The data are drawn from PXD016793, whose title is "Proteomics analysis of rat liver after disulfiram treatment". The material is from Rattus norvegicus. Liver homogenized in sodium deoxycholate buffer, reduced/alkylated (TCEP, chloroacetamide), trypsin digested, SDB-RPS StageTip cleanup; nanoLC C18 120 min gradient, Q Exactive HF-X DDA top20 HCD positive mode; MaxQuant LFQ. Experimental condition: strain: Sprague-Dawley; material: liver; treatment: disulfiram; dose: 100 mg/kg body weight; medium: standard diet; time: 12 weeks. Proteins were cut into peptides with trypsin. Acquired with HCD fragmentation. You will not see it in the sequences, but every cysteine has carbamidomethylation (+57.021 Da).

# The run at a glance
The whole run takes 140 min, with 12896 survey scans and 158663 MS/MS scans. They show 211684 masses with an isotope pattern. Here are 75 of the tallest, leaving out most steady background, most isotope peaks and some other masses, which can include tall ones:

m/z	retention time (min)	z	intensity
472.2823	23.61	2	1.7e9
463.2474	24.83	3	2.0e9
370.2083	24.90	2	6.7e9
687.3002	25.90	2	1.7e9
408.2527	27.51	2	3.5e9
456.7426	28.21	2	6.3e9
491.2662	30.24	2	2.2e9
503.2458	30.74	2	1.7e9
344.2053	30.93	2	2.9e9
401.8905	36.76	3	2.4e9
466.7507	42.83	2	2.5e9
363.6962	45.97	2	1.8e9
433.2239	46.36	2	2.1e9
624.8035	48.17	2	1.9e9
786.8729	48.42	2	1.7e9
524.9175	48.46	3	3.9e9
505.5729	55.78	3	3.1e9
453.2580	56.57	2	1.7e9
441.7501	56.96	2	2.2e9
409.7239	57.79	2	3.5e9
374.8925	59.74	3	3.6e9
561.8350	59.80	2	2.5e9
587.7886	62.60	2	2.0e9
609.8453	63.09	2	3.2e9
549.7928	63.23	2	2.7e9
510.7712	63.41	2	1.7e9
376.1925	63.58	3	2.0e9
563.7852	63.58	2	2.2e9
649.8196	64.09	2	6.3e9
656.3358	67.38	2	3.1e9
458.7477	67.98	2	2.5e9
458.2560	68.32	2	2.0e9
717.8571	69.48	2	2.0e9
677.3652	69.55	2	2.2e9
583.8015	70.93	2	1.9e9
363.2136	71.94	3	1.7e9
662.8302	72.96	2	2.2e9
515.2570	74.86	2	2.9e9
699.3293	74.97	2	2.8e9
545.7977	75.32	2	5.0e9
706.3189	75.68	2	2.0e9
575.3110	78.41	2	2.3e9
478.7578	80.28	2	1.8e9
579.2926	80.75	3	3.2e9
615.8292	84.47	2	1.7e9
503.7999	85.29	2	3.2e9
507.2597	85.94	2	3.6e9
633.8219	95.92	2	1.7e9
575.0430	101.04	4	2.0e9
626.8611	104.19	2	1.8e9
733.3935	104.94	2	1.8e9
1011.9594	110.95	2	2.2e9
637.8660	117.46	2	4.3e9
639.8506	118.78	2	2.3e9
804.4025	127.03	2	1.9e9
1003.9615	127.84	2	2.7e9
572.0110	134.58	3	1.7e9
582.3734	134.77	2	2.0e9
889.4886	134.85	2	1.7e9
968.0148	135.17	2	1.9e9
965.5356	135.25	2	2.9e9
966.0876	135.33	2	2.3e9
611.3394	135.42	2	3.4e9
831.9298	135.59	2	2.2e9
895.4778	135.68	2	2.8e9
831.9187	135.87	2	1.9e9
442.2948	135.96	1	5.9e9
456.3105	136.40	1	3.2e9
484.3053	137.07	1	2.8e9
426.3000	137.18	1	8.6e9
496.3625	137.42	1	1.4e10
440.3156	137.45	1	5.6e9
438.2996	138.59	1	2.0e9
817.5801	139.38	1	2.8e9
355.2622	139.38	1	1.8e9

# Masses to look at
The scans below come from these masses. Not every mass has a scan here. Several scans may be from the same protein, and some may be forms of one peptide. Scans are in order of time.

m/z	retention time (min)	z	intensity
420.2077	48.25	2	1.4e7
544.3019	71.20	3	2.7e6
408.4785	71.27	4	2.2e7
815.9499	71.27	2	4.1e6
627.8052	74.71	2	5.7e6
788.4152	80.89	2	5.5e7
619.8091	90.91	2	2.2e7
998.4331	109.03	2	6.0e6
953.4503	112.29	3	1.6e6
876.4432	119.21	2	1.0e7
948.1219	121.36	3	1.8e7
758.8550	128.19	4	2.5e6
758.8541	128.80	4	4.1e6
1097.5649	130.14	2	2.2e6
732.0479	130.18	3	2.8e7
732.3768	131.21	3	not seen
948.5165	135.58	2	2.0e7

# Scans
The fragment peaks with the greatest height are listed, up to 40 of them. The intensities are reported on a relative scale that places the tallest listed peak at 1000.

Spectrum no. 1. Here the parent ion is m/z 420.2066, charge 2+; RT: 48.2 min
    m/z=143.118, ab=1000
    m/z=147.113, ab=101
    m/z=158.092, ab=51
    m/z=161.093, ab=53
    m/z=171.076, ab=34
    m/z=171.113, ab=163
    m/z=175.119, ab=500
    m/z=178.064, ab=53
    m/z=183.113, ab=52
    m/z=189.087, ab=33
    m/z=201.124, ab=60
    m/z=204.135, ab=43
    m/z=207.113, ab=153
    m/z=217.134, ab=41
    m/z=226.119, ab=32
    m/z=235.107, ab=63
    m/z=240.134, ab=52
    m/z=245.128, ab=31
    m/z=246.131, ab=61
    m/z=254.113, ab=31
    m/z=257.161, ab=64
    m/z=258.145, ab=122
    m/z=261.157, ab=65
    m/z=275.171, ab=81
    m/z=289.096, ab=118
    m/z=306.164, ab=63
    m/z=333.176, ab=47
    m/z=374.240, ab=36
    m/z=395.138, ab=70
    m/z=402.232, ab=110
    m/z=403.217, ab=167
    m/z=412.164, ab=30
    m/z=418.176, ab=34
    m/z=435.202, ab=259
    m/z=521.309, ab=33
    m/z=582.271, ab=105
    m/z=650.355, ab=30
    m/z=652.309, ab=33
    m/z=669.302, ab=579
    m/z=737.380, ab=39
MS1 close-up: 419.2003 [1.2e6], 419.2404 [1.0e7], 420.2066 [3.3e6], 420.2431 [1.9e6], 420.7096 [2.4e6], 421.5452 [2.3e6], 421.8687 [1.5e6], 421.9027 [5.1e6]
What each peak is: 143.12 is a(2), 147.11 is y(1), 171.11 is b(2), 183.11 is int IS-H2O, 201.12 is int IS, 207.11 is int SF-CO, 235.11 is int SF, 240.13 is b(3)-H2O, 257.16 is y(2)-H2O, 258.15 is b(3), 275.17 is y(2), 289.10 is int CQ, 395.14 is int SFC, 418.18 is y(3)-NH3, 435.20 is y(3), 582.27 is y(4), 669.30 is y(5)
Best hit: GISFCQK
P(correct): 99%
Protein: Glutaminase liver isoform, mitochondrial (Gls2, P28492)

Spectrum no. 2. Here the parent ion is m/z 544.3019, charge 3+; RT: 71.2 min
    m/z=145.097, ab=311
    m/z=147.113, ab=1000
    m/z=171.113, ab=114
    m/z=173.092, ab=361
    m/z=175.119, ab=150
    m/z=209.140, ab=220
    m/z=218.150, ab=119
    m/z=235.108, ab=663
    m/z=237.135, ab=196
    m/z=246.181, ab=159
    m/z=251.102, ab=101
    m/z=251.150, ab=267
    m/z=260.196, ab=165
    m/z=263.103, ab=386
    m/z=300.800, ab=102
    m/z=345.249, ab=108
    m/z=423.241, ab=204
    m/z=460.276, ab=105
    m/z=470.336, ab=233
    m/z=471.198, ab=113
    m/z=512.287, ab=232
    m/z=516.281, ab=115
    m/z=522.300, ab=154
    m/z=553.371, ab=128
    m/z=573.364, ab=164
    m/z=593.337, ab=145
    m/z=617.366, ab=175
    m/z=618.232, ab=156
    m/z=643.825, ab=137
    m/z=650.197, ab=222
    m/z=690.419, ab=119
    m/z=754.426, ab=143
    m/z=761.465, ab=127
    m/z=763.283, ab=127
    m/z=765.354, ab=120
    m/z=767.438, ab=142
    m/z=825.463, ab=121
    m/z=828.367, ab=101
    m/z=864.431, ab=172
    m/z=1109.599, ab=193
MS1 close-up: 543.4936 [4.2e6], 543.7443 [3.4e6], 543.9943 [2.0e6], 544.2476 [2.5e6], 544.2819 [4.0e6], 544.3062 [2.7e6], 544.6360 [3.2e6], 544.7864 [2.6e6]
What each peak is: 145.10 is a(2), 147.11 is y(1), 173.09 is b(2), 246.18 is y(2), 345.25 is y(3), 423.24 is b(4), 460.28 is y(4), 522.30 is b(5), 573.36 is y(5), 593.34 is b(6), 643.83 is b(13)++, 767.44 is y(7), 1109.60 is y(11)
Best hit: TALHVAAAEGHIDVVK
P(correct): 99%
Protein: Glutaminase liver isoform, mitochondrial (Gls2, P28492)
Likely interfering peptide: DFAHM(+15.99)PLLK (2+), giving 260.20 is y(2), 263.10 is b(2), 470.34 is y(4), 471.20 is b(4), 617.37 is y(5), 618.23 is b(5), 754.43 is y(6), 825.46 is y(7), 828.37 is b(7)

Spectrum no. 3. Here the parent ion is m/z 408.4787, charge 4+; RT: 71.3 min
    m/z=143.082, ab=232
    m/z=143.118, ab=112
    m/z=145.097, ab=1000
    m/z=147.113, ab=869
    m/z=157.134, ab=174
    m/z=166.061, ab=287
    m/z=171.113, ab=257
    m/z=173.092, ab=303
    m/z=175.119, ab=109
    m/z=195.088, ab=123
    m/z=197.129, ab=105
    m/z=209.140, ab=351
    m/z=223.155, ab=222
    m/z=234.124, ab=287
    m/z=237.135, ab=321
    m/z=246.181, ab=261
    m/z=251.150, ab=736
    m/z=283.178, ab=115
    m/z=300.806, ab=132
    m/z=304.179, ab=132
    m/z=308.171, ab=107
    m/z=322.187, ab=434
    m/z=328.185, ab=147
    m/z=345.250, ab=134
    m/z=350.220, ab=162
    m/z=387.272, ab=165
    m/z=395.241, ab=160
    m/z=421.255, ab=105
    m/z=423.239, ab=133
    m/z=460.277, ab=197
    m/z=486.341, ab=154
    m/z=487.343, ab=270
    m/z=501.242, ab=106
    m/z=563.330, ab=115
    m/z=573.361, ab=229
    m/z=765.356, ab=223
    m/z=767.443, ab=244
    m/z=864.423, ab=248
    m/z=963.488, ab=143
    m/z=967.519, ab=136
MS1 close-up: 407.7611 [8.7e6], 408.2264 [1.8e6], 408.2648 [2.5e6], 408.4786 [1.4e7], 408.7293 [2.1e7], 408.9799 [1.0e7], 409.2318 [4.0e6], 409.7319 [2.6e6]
The same neutral mass as scan 2, in a different charge state and at about the same time. Shared peaks include scan 2's b(2), b(4), y(1), y(2), y(3), y(4), y(5) and y(7).
What each peak is: 145.10 is a(2), 147.11 is y(1), 173.09 is b(2), 246.18 is y(2), 308.17 is int HVA, 322.19 is int ALH, 328.19 is int IDV, 345.25 is y(3), 350.22 is int LHV, 395.24 is a(4), 421.26 is int ALHV, 423.24 is b(4), 460.28 is y(4), 573.36 is y(5), 767.44 is y(7), 967.52 is y(9)
Best hit: TALHVAAAEGHIDVVK
P(correct): 99%
Protein: Glutaminase liver isoform, mitochondrial (Gls2, P28492)

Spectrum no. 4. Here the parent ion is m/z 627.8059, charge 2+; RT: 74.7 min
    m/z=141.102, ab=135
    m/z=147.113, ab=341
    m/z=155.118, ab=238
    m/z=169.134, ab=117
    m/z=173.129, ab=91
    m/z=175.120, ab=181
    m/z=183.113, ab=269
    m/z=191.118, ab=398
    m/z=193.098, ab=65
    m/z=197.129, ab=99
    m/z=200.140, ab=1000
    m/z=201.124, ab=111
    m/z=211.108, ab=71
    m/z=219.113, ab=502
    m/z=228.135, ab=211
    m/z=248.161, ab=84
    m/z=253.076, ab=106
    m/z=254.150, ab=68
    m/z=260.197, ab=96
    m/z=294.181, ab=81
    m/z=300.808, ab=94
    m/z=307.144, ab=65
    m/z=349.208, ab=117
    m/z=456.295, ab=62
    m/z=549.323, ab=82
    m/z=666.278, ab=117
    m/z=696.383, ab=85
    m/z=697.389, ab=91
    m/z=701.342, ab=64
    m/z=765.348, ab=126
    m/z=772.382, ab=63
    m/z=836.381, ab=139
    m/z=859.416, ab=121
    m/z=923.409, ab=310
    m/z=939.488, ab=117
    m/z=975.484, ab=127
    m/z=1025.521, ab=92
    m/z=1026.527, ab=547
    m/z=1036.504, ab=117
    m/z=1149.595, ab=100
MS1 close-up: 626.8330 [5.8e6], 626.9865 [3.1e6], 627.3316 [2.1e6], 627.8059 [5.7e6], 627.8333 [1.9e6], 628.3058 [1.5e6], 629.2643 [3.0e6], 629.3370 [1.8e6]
What each peak is: 147.11 is y(1), 191.12 is a(2), 219.11 is b(2), 666.28 is y(5), 701.34 is y(6)-CH4SO, 765.35 is y(6), 772.38 is y(7)-CH4SO, 836.38 is y(7), 859.42 is y(8)-CH4SO, 923.41 is y(8), 1036.50 is y(9)
Best hit: FALSAVDM(+15.99)EQK
P(correct): 99%
Protein: Glutaminase liver isoform, mitochondrial (Gls2, P28492)

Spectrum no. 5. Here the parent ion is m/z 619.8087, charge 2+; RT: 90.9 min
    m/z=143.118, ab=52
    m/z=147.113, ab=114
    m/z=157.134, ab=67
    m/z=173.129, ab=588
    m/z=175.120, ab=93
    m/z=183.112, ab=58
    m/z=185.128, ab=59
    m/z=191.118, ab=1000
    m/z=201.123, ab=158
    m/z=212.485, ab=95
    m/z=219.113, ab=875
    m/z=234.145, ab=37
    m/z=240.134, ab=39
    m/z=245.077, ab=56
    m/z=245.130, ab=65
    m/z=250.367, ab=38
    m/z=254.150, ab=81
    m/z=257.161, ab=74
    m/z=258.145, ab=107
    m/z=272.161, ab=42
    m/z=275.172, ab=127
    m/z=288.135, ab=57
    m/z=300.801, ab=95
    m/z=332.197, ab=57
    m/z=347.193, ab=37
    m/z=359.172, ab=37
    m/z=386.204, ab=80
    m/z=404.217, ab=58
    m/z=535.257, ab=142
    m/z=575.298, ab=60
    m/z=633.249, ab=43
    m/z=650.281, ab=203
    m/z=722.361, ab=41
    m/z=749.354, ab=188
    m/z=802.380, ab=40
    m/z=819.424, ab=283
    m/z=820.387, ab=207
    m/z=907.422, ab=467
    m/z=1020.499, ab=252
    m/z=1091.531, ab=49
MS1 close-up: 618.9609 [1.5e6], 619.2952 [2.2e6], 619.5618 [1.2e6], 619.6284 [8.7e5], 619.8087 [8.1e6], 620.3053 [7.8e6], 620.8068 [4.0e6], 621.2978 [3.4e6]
Compared with scan 4, this peptide measures about 15.99 Da lighter. The peaks in common include scan 4's b(2) and y(1). Moved by the same mass: scan 4's y(5) to 650.28, y(6) to 749.35, y(7) to 820.39, y(8) to 907.42, y(9) to 1020.50.
What each peak is: 147.11 is y(1), 157.13 is int AL-CO, 173.13 is int LS-CO, 183.11 is int LS-H2O, 185.13 is int AL, 191.12 is a(2), 201.12 is int LS, 219.11 is b(2), 254.15 is int ALS-H2O, 257.16 is y(2)-H2O, 258.15 is y(2)-NH3, 272.16 is int ALS, 275.17 is y(2), 332.20 is b(3), 386.20 is y(3)-H2O, 404.22 is y(3), 535.26 is y(4), 633.25 is y(5)-NH3, 650.28 is y(5), 749.35 is y(6), 802.38 is y(7)-H2O, 820.39 is y(7), 907.42 is y(8), 1020.50 is y(9), 1091.53 is y(10)
Best hit: FALSAVDMEQK
P(correct): 99%
Protein: Glutaminase liver isoform, mitochondrial (Gls2, P28492)

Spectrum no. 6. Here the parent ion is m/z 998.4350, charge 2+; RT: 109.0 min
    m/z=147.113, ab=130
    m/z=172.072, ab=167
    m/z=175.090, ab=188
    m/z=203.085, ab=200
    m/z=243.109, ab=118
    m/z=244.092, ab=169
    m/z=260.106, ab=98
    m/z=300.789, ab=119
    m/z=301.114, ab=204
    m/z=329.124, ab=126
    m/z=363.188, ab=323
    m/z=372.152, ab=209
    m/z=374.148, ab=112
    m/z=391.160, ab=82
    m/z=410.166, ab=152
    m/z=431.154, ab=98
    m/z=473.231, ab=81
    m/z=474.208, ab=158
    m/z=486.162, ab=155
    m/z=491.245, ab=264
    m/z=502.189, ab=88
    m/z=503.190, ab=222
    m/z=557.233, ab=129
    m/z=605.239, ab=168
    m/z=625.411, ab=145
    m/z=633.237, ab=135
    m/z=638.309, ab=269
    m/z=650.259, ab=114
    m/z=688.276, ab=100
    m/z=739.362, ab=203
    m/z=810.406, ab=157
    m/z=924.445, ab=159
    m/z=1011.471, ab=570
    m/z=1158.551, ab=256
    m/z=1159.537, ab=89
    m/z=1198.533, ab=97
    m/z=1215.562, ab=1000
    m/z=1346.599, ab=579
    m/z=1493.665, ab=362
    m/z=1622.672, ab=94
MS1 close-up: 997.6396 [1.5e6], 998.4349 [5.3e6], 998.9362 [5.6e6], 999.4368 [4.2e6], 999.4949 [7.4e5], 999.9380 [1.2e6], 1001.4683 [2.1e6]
What each peak is: 147.11 is y(1), 172.07 is int GN, 175.09 is a(2), 203.09 is b(2), 243.11 is int AGN, 244.09 is int NE, 260.11 is b(3), 301.11 is int GNE, 363.19 is y(3), 372.15 is int AGNE, 374.15 is b(4), 391.16 is int NEF, 473.23 is y(4)-H2O, 486.16 is b(5)-NH3, 491.25 is y(4), 503.19 is b(5), 633.24 is b(6)-NH3, 638.31 is y(5), 650.26 is b(6), 739.36 is y(6), 810.41 is y(7), 924.45 is y(8), 1011.47 is y(9), 1158.55 is y(10), 1198.53 is y(11)-NH3, 1215.56 is y(11), 1346.60 is y(12), 1493.67 is y(13)
Best hit: MAGNEFMGFSNATFQSEK
P(correct): 99%
Protein: Glutaminase liver isoform, mitochondrial (Gls2, P28492)

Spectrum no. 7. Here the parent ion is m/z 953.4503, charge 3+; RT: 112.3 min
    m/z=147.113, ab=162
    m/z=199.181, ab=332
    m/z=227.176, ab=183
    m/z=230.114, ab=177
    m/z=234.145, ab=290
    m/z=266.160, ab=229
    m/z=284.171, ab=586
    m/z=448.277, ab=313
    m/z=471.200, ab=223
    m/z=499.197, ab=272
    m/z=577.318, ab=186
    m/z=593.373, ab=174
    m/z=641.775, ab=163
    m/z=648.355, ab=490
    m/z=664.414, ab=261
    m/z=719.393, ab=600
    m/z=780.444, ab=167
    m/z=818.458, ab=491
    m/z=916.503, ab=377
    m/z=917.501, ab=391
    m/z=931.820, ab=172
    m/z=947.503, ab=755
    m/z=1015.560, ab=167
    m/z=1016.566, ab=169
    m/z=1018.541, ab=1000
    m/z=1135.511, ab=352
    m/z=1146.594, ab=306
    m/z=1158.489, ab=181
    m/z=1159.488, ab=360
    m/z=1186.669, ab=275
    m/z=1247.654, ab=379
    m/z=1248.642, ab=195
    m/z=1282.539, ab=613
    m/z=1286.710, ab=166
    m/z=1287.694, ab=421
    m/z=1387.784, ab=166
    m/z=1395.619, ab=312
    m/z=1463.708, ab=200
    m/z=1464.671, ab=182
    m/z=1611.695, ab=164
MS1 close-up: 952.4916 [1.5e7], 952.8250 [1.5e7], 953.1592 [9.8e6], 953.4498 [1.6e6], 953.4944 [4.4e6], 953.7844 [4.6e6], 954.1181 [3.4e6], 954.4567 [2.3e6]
What each peak is: 147.11 is y(1), 199.18 is a(2), 227.18 is b(2), 230.11 is int TQ, 234.15 is y(2), 448.28 is y(4), 577.32 is y(5), 641.78 is b(10)++, 648.36 is y(6), 719.39 is y(7), 818.46 is y(8), 947.50 is y(9), 1018.54 is y(10), 1135.51 is b(9), 1146.59 is y(11), 1247.65 is y(12), 1282.54 is b(10), 1395.62 is b(11), 1463.71 is y(14), 1611.70 is b(13)
Best hit: LLQDYHDSYM(+15.99)LSETQAEVAAETLSK
P(correct): 99%
Protein: Glutaminase liver isoform, mitochondrial (Gls2, P28492)
Likely interfering peptide: VM(+15.99)DHPGNYVEPTIVTGLVHDAPIVHK (3+), giving 284.17 is y(2), 499.20 is b(4), 593.37 is y(5), 664.41 is y(6), 916.50 is y(8), 1158.49 is b(10)

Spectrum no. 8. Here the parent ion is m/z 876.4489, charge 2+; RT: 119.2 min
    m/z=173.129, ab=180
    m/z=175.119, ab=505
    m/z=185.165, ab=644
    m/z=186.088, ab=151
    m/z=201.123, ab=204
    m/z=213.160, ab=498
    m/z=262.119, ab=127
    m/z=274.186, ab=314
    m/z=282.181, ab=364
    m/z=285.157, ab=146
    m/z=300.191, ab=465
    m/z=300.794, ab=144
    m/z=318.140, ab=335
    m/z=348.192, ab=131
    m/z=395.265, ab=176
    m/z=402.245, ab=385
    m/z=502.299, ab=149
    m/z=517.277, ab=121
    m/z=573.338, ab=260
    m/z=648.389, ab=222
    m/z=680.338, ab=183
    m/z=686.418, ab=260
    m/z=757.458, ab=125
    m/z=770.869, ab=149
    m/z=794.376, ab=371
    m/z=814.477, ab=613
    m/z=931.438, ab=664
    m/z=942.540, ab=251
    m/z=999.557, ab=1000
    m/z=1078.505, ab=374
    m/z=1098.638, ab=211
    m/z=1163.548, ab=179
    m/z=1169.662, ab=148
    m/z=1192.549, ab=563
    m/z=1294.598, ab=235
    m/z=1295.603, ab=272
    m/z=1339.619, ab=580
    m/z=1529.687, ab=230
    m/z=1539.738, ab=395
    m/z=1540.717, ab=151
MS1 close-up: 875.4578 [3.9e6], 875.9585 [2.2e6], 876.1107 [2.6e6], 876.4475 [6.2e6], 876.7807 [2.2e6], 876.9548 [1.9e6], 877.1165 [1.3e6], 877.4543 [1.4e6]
What each peak is: 173.13 is int SL-CO, 175.12 is y(1), 185.17 is a(2), 201.12 is int SL, 213.16 is b(2), 262.12 is int FN, 282.18 is b(3)-H2O, 300.19 is b(3), 348.19 is int SLF, 395.27 is b(4)-H2O, 402.25 is y(3), 517.28 is y(4), 680.34 is y(5), 794.38 is y(6), 931.44 is y(7), 1078.51 is y(8), 1192.55 is y(9), 1339.62 is y(10), 1539.74 is y(12)
Best hit: LVSLFNFHNYDNLR
P(correct): 99%
Protein: Glutaminase liver isoform, mitochondrial (Gls2, P28492)

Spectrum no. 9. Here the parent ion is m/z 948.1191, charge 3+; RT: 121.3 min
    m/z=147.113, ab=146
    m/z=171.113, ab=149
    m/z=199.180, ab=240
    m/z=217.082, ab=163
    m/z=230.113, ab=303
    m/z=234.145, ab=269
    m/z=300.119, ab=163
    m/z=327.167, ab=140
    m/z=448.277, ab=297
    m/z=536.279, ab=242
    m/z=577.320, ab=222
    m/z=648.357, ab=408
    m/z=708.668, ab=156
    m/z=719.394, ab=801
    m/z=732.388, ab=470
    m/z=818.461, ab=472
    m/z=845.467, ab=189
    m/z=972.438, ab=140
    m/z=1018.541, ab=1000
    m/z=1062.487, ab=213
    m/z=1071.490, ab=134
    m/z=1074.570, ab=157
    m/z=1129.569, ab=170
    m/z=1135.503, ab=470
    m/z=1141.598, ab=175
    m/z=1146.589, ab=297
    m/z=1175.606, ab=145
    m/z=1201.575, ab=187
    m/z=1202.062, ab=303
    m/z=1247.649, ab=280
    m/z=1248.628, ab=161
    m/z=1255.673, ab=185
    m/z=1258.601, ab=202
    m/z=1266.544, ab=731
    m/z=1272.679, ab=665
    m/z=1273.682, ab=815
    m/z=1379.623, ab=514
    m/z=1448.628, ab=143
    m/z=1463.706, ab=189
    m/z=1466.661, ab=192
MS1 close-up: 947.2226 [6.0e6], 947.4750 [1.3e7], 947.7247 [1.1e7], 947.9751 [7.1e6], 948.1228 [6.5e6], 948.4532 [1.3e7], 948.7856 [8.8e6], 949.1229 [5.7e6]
Against scan 7, this peptide measures about 15.99 Da lighter. The peaks in common include that scan's y(4), y(5), y(6), y(7), y(8), y(10), y(11) and y(12). Moved by the same mass: scan 7's b(10) to 1266.54, b(11) to 1379.62.
What each peak is: 147.11 is y(1), 171.11 is int VA, 199.18 is a(2), 217.08 is int SE, 230.11 is int TQ, 234.15 is y(2), 448.28 is y(4), 577.32 is y(5), 648.36 is y(6), 719.39 is y(7), 818.46 is y(8), 972.44 is b(8), 1018.54 is y(10), 1062.49 is b(18)++, 1129.57 is y(11)-NH3, 1135.50 is b(9), 1146.59 is y(11), 1247.65 is y(12), 1266.54 is b(10), 1379.62 is b(11), 1466.66 is b(12)
Best hit: LLQDYHDSYMLSETQAEVAAETLSK
P(correct): 99%
Protein: Glutaminase liver isoform, mitochondrial (Gls2, P28492)

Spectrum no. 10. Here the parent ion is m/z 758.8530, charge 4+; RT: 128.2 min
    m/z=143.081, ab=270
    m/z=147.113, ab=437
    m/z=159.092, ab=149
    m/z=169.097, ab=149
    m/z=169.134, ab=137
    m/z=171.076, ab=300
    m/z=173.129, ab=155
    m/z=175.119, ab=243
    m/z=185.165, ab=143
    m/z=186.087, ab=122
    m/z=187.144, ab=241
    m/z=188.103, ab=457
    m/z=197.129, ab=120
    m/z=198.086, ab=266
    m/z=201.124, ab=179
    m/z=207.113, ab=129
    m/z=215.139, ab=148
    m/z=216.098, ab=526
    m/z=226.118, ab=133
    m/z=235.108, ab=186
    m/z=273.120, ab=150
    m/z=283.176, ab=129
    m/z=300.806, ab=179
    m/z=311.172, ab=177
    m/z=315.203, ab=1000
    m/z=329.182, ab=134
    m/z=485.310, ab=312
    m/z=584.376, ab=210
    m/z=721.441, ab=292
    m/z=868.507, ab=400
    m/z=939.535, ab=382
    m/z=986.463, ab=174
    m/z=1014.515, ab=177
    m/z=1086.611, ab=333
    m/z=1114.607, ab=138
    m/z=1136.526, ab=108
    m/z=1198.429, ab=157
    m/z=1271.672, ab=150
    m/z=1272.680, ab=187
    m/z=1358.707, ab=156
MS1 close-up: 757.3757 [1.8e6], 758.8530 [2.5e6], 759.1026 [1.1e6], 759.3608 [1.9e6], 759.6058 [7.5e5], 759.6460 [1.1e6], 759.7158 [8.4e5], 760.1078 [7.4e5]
What each peak is: 147.11 is y(1), 169.10 is int PA, 186.09 is int GQ, 187.14 is int TL-CO, 188.10 is a(2), 197.13 is int TL-H2O, 198.09 is b(2)-H2O, 201.12 is y(2)-NH3, 207.11 is int FS-CO, 215.14 is int TL, 216.10 is b(2), 235.11 is int FS, 273.12 is int SGQ, 311.17 is b(3)-H2O, 315.20 is y(3), 329.18 is b(3), 485.31 is y(5), 584.38 is y(6), 721.44 is y(7), 868.51 is y(8), 939.54 is y(9), 986.46 is y(18)++, 1086.61 is y(10), 1271.67 is y(12), 1272.68 is y(12) 13C, 1358.71 is y(13)
Best hit: NTLSLM(+15.99)HSCGMYDFSGQFAFHVGLPAK picked at isotope +1
P(correct): 75%
Could also be: NTLSLMHSCGM(+15.99)YDFSGQFAFHVGLPAK picked at isotope +1 (25%)
The peaks do not settle the modification site.
Protein: Glutaminase liver isoform, mitochondrial (Gls2, P28492) (or a close relative)

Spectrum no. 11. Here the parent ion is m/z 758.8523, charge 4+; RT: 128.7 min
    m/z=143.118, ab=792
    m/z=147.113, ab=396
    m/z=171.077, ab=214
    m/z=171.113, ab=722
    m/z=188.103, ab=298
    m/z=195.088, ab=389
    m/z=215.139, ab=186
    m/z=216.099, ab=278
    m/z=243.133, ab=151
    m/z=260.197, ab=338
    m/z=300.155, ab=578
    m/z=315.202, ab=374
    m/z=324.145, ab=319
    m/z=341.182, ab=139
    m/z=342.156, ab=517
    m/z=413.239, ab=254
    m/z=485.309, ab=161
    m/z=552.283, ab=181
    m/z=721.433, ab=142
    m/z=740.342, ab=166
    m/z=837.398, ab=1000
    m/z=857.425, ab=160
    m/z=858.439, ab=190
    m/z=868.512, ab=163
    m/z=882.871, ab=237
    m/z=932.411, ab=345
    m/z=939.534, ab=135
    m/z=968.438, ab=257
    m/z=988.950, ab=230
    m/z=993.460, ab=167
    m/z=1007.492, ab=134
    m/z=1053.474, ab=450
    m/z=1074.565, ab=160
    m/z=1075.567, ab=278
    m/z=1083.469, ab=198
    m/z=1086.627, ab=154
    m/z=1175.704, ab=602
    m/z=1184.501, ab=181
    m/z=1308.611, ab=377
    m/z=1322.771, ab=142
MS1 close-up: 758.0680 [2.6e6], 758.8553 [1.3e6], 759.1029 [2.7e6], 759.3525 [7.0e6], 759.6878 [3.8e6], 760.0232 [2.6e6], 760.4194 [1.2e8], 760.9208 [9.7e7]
What each peak is: 147.11 is y(1), 188.10 is a(2), 216.10 is b(2), 315.20 is y(3), 485.31 is y(5), 721.43 is y(7), 868.51 is y(8), 939.53 is y(9), 1083.47 is b(10)-H2O, 1086.63 is y(10), 1308.61 is y(23)++
Best hit: NTLSLMHSCGM(+15.99)YDFSGQFAFHVGLPAK picked at isotope +1
P(correct): 45%
Could also be: NTLSLM(+15.99)HSCGMYDFSGQFAFHVGLPAK picked at isotope +1 (40%)
The peaks do not settle the modification site.
Protein: Glutaminase liver isoform, mitochondrial (Gls2, P28492) (or a close relative)

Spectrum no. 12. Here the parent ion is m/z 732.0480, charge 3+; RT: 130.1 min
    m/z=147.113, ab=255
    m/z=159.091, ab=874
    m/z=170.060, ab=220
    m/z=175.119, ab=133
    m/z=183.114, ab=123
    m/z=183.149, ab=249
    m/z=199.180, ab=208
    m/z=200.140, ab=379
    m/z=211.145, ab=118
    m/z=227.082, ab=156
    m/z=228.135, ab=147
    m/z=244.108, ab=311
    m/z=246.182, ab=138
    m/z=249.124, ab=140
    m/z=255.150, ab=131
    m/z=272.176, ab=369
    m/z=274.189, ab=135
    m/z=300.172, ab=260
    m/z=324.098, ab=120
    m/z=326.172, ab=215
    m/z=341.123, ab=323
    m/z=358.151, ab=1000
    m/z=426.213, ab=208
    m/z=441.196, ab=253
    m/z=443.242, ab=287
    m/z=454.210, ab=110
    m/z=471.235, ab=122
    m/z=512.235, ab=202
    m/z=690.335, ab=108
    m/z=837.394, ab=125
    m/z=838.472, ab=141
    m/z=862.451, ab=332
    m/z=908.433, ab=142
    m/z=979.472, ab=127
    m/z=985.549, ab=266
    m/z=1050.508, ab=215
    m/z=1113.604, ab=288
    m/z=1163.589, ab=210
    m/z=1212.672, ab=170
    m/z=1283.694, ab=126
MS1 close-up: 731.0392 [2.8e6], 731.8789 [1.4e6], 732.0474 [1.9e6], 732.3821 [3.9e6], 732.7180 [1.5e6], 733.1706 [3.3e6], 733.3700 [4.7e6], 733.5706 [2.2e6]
What each peak is: 147.11 is y(1), 159.09 is immonium W, 183.15 is int IP-CO, 200.14 is int NI-CO, 211.15 is int IP, 228.14 is int NI, 244.11 is b(2), 246.18 is y(2), 326.17 is int PLD, 341.12 is b(3)-NH3, 358.15 is b(3), 441.20 is int PLDD, 443.24 is a(4), 454.21 is b(4)-NH3, 471.24 is b(4), 512.24 is int PLDDA, 838.47 is y(7), 862.45 is y(15)++, 985.55 is y(8), 1113.60 is y(9), 1212.67 is y(10)
Best hit: WGNIPLDDAVQFNHLEVVK
P(correct): 99%
Protein: Glutaminase liver isoform, mitochondrial (Gls2, P28492)

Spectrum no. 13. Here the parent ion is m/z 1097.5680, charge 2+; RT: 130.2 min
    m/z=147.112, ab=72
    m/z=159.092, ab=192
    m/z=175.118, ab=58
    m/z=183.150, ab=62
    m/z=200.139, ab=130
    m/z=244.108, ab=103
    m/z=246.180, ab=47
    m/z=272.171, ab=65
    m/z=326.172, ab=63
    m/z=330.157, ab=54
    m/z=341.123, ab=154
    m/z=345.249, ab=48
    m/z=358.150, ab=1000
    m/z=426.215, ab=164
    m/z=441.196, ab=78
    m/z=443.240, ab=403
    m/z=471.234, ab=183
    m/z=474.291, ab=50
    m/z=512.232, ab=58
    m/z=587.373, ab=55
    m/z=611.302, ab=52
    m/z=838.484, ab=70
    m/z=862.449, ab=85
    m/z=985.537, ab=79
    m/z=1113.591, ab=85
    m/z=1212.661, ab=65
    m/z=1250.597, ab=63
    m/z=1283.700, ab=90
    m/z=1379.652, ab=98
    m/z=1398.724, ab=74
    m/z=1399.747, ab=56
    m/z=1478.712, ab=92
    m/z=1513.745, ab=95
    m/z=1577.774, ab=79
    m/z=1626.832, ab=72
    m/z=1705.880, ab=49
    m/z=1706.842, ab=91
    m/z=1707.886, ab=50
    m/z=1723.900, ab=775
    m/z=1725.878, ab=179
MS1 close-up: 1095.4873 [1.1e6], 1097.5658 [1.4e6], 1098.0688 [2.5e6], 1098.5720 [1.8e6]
The same neutral mass as scan 12, in a different charge state and at about the same time. Recurring here: scan 12's b(4), y(1), y(2), y(7), y(8), y(9), y(10) and y(15)++.
What each peak is: 147.11 is y(1), 159.09 is immonium W, 244.11 is b(2), 246.18 is y(2), 326.17 is int PLD, 330.16 is a(3), 341.12 is b(3)-NH3, 345.25 is y(3), 358.15 is b(3), 441.20 is int PLDD, 443.24 is a(4), 471.23 is b(4), 474.29 is y(4), 512.23 is int PLDDA, 587.37 is y(5), 611.30 is int PLDDAV, 838.48 is y(7), 862.45 is y(15)++, 985.54 is y(8), 1113.59 is y(9), 1212.66 is y(10), 1283.70 is y(11), 1398.72 is y(12), 1513.75 is y(13), 1626.83 is y(14), 1705.88 is y(15)-H2O, 1706.84 is y(15)-NH3, 1723.90 is y(15)
Best hit: WGNIPLDDAVQFNHLEVVK
P(correct): 99%
Protein: Glutaminase liver isoform, mitochondrial (Gls2, P28492)

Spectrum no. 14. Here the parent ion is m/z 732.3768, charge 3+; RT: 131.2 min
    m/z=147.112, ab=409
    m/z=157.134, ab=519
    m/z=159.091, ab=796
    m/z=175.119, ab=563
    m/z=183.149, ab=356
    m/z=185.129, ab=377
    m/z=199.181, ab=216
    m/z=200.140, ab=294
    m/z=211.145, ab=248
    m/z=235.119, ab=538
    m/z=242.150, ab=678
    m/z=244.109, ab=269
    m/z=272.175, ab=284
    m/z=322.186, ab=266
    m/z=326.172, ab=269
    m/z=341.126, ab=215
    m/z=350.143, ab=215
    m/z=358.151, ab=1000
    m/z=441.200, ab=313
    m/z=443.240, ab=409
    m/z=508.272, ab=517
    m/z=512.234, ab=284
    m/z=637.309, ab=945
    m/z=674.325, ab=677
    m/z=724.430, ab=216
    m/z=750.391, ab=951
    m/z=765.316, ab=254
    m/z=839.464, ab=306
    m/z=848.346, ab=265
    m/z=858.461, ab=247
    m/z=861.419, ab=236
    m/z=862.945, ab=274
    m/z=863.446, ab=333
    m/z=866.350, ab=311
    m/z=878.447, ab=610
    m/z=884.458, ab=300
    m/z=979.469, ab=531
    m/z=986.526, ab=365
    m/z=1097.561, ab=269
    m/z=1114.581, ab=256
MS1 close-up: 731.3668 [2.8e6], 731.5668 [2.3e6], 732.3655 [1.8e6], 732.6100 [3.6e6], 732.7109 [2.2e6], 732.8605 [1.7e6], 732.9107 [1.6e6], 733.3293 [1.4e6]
Relative to scan 12, this peptide measures about 0.99 Da heavier. Shared peaks include that scan's b(2), b(3) and y(1). Moved by the same mass, divided by the ion's charge: scan 12's y(7) to 839.46, y(8) to 986.53, y(9) to 1114.58, y(15)++ to 862.95.
What each peak is: 147.11 is y(1), 159.09 is immonium W, 244.11 is b(2), 326.17 is int PLD, 341.13 is b(3)-NH3, 358.15 is b(3), 441.20 is int PLDD, 512.23 is int PLDDA, 724.43 is y(6), 839.46 is y(7), 861.42 is b(15)++, 862.95 is y(15)++, 863.45 is y(15)++ 13C, 986.53 is y(8), 1097.56 is y(9)-NH3, 1114.58 is y(9)
Best hit: WGNIPLDDAVQFN(+0.98)HLEVVK
P(correct): 98%
Protein: Glutaminase liver isoform, mitochondrial (Gls2, P28492)

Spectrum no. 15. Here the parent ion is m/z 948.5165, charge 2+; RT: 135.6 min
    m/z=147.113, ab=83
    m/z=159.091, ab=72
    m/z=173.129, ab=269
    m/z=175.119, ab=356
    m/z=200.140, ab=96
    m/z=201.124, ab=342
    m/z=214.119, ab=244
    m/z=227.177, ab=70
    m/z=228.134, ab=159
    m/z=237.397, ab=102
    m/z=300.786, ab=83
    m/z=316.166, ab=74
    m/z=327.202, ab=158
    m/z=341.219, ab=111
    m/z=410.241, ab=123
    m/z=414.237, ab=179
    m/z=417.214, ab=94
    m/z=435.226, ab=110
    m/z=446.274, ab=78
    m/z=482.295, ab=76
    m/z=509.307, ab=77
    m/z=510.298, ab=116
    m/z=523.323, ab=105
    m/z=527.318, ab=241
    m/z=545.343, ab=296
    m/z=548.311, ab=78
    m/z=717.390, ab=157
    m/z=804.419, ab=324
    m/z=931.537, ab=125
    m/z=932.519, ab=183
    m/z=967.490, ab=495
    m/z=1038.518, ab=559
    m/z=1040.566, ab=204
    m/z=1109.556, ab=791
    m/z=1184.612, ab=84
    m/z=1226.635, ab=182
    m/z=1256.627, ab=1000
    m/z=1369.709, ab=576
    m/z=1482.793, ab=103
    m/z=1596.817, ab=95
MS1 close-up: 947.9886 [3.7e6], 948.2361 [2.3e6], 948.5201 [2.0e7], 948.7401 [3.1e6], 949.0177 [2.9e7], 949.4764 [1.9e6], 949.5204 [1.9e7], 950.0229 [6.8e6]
What each peak is: 173.13 is a(2), 175.12 is y(1), 200.14 is int NL-CO, 201.12 is b(2), 214.12 is int VN, 227.18 is int LL, 228.13 is int NL, 327.20 is int VNL, 341.22 is int NLL, 414.24 is b(4), 446.27 is y(4), 509.31 is b(5)-H2O, 510.30 is b(5)-NH3, 527.32 is b(5), 545.34 is y(5), 717.39 is y(7), 804.42 is y(8), 967.49 is y(9), 1038.52 is y(10), 1109.56 is y(11), 1256.63 is y(12), 1369.71 is y(13), 1482.79 is y(14), 1596.82 is y(15)
Best hit: TVVNLLFAAYSGDVSALR
P(correct): 99%
Protein: Glutaminase liver isoform, mitochondrial (Gls2, P28492)

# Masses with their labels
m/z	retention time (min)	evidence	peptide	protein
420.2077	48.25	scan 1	GISFCQK	Gls2
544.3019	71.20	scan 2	TALHVAAAEGHIDVVK	Gls2
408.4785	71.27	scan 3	TALHVAAAEGHIDVVK	Gls2
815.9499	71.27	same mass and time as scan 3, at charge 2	TALHVAAAEGHIDVVK	Gls2
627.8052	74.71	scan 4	FALSAVDM(+15.99)EQK	Gls2
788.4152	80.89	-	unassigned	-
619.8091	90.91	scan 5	FALSAVDMEQK	Gls2
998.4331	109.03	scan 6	MAGNEFMGFSNATFQSEK	Gls2
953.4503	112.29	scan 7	LLQDYHDSYM(+15.99)LSETQAEVAAETLSK	Gls2
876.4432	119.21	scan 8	LVSLFNFHNYDNLR	Gls2
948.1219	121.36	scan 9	LLQDYHDSYMLSETQAEVAAETLSK	Gls2
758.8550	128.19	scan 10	NTLSLM(+15.99)HSCGMYDFSGQFAFHVGLPAK picked at isotope +1 (site uncertain)	Gls2 (or a close relative)
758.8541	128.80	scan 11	NTLSLMHSCGM(+15.99)YDFSGQFAFHVGLPAK picked at isotope +1 (site uncertain)	Gls2 (or a close relative)
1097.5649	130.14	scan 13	WGNIPLDDAVQFNHLEVVK	Gls2
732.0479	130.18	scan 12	WGNIPLDDAVQFNHLEVVK	Gls2
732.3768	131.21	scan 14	WGNIPLDDAVQFN(+0.98)HLEVVK	Gls2
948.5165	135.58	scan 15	TVVNLLFAAYSGDVSALR	Gls2

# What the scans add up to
- Scans 1, 2, 3, 4, 5, 6, 7, 8, 9, 10, 11, 12, 13, 14 and 15: 9 peptides of Glutaminase liver isoform, mitochondrial (Gls2, P28492). These scans cover residues 298-315, 388-414, 447-467, 486-503, 505-515, 521-536 and 552-595 of its 602 residues. 1 of the peptides could also come from a close relative.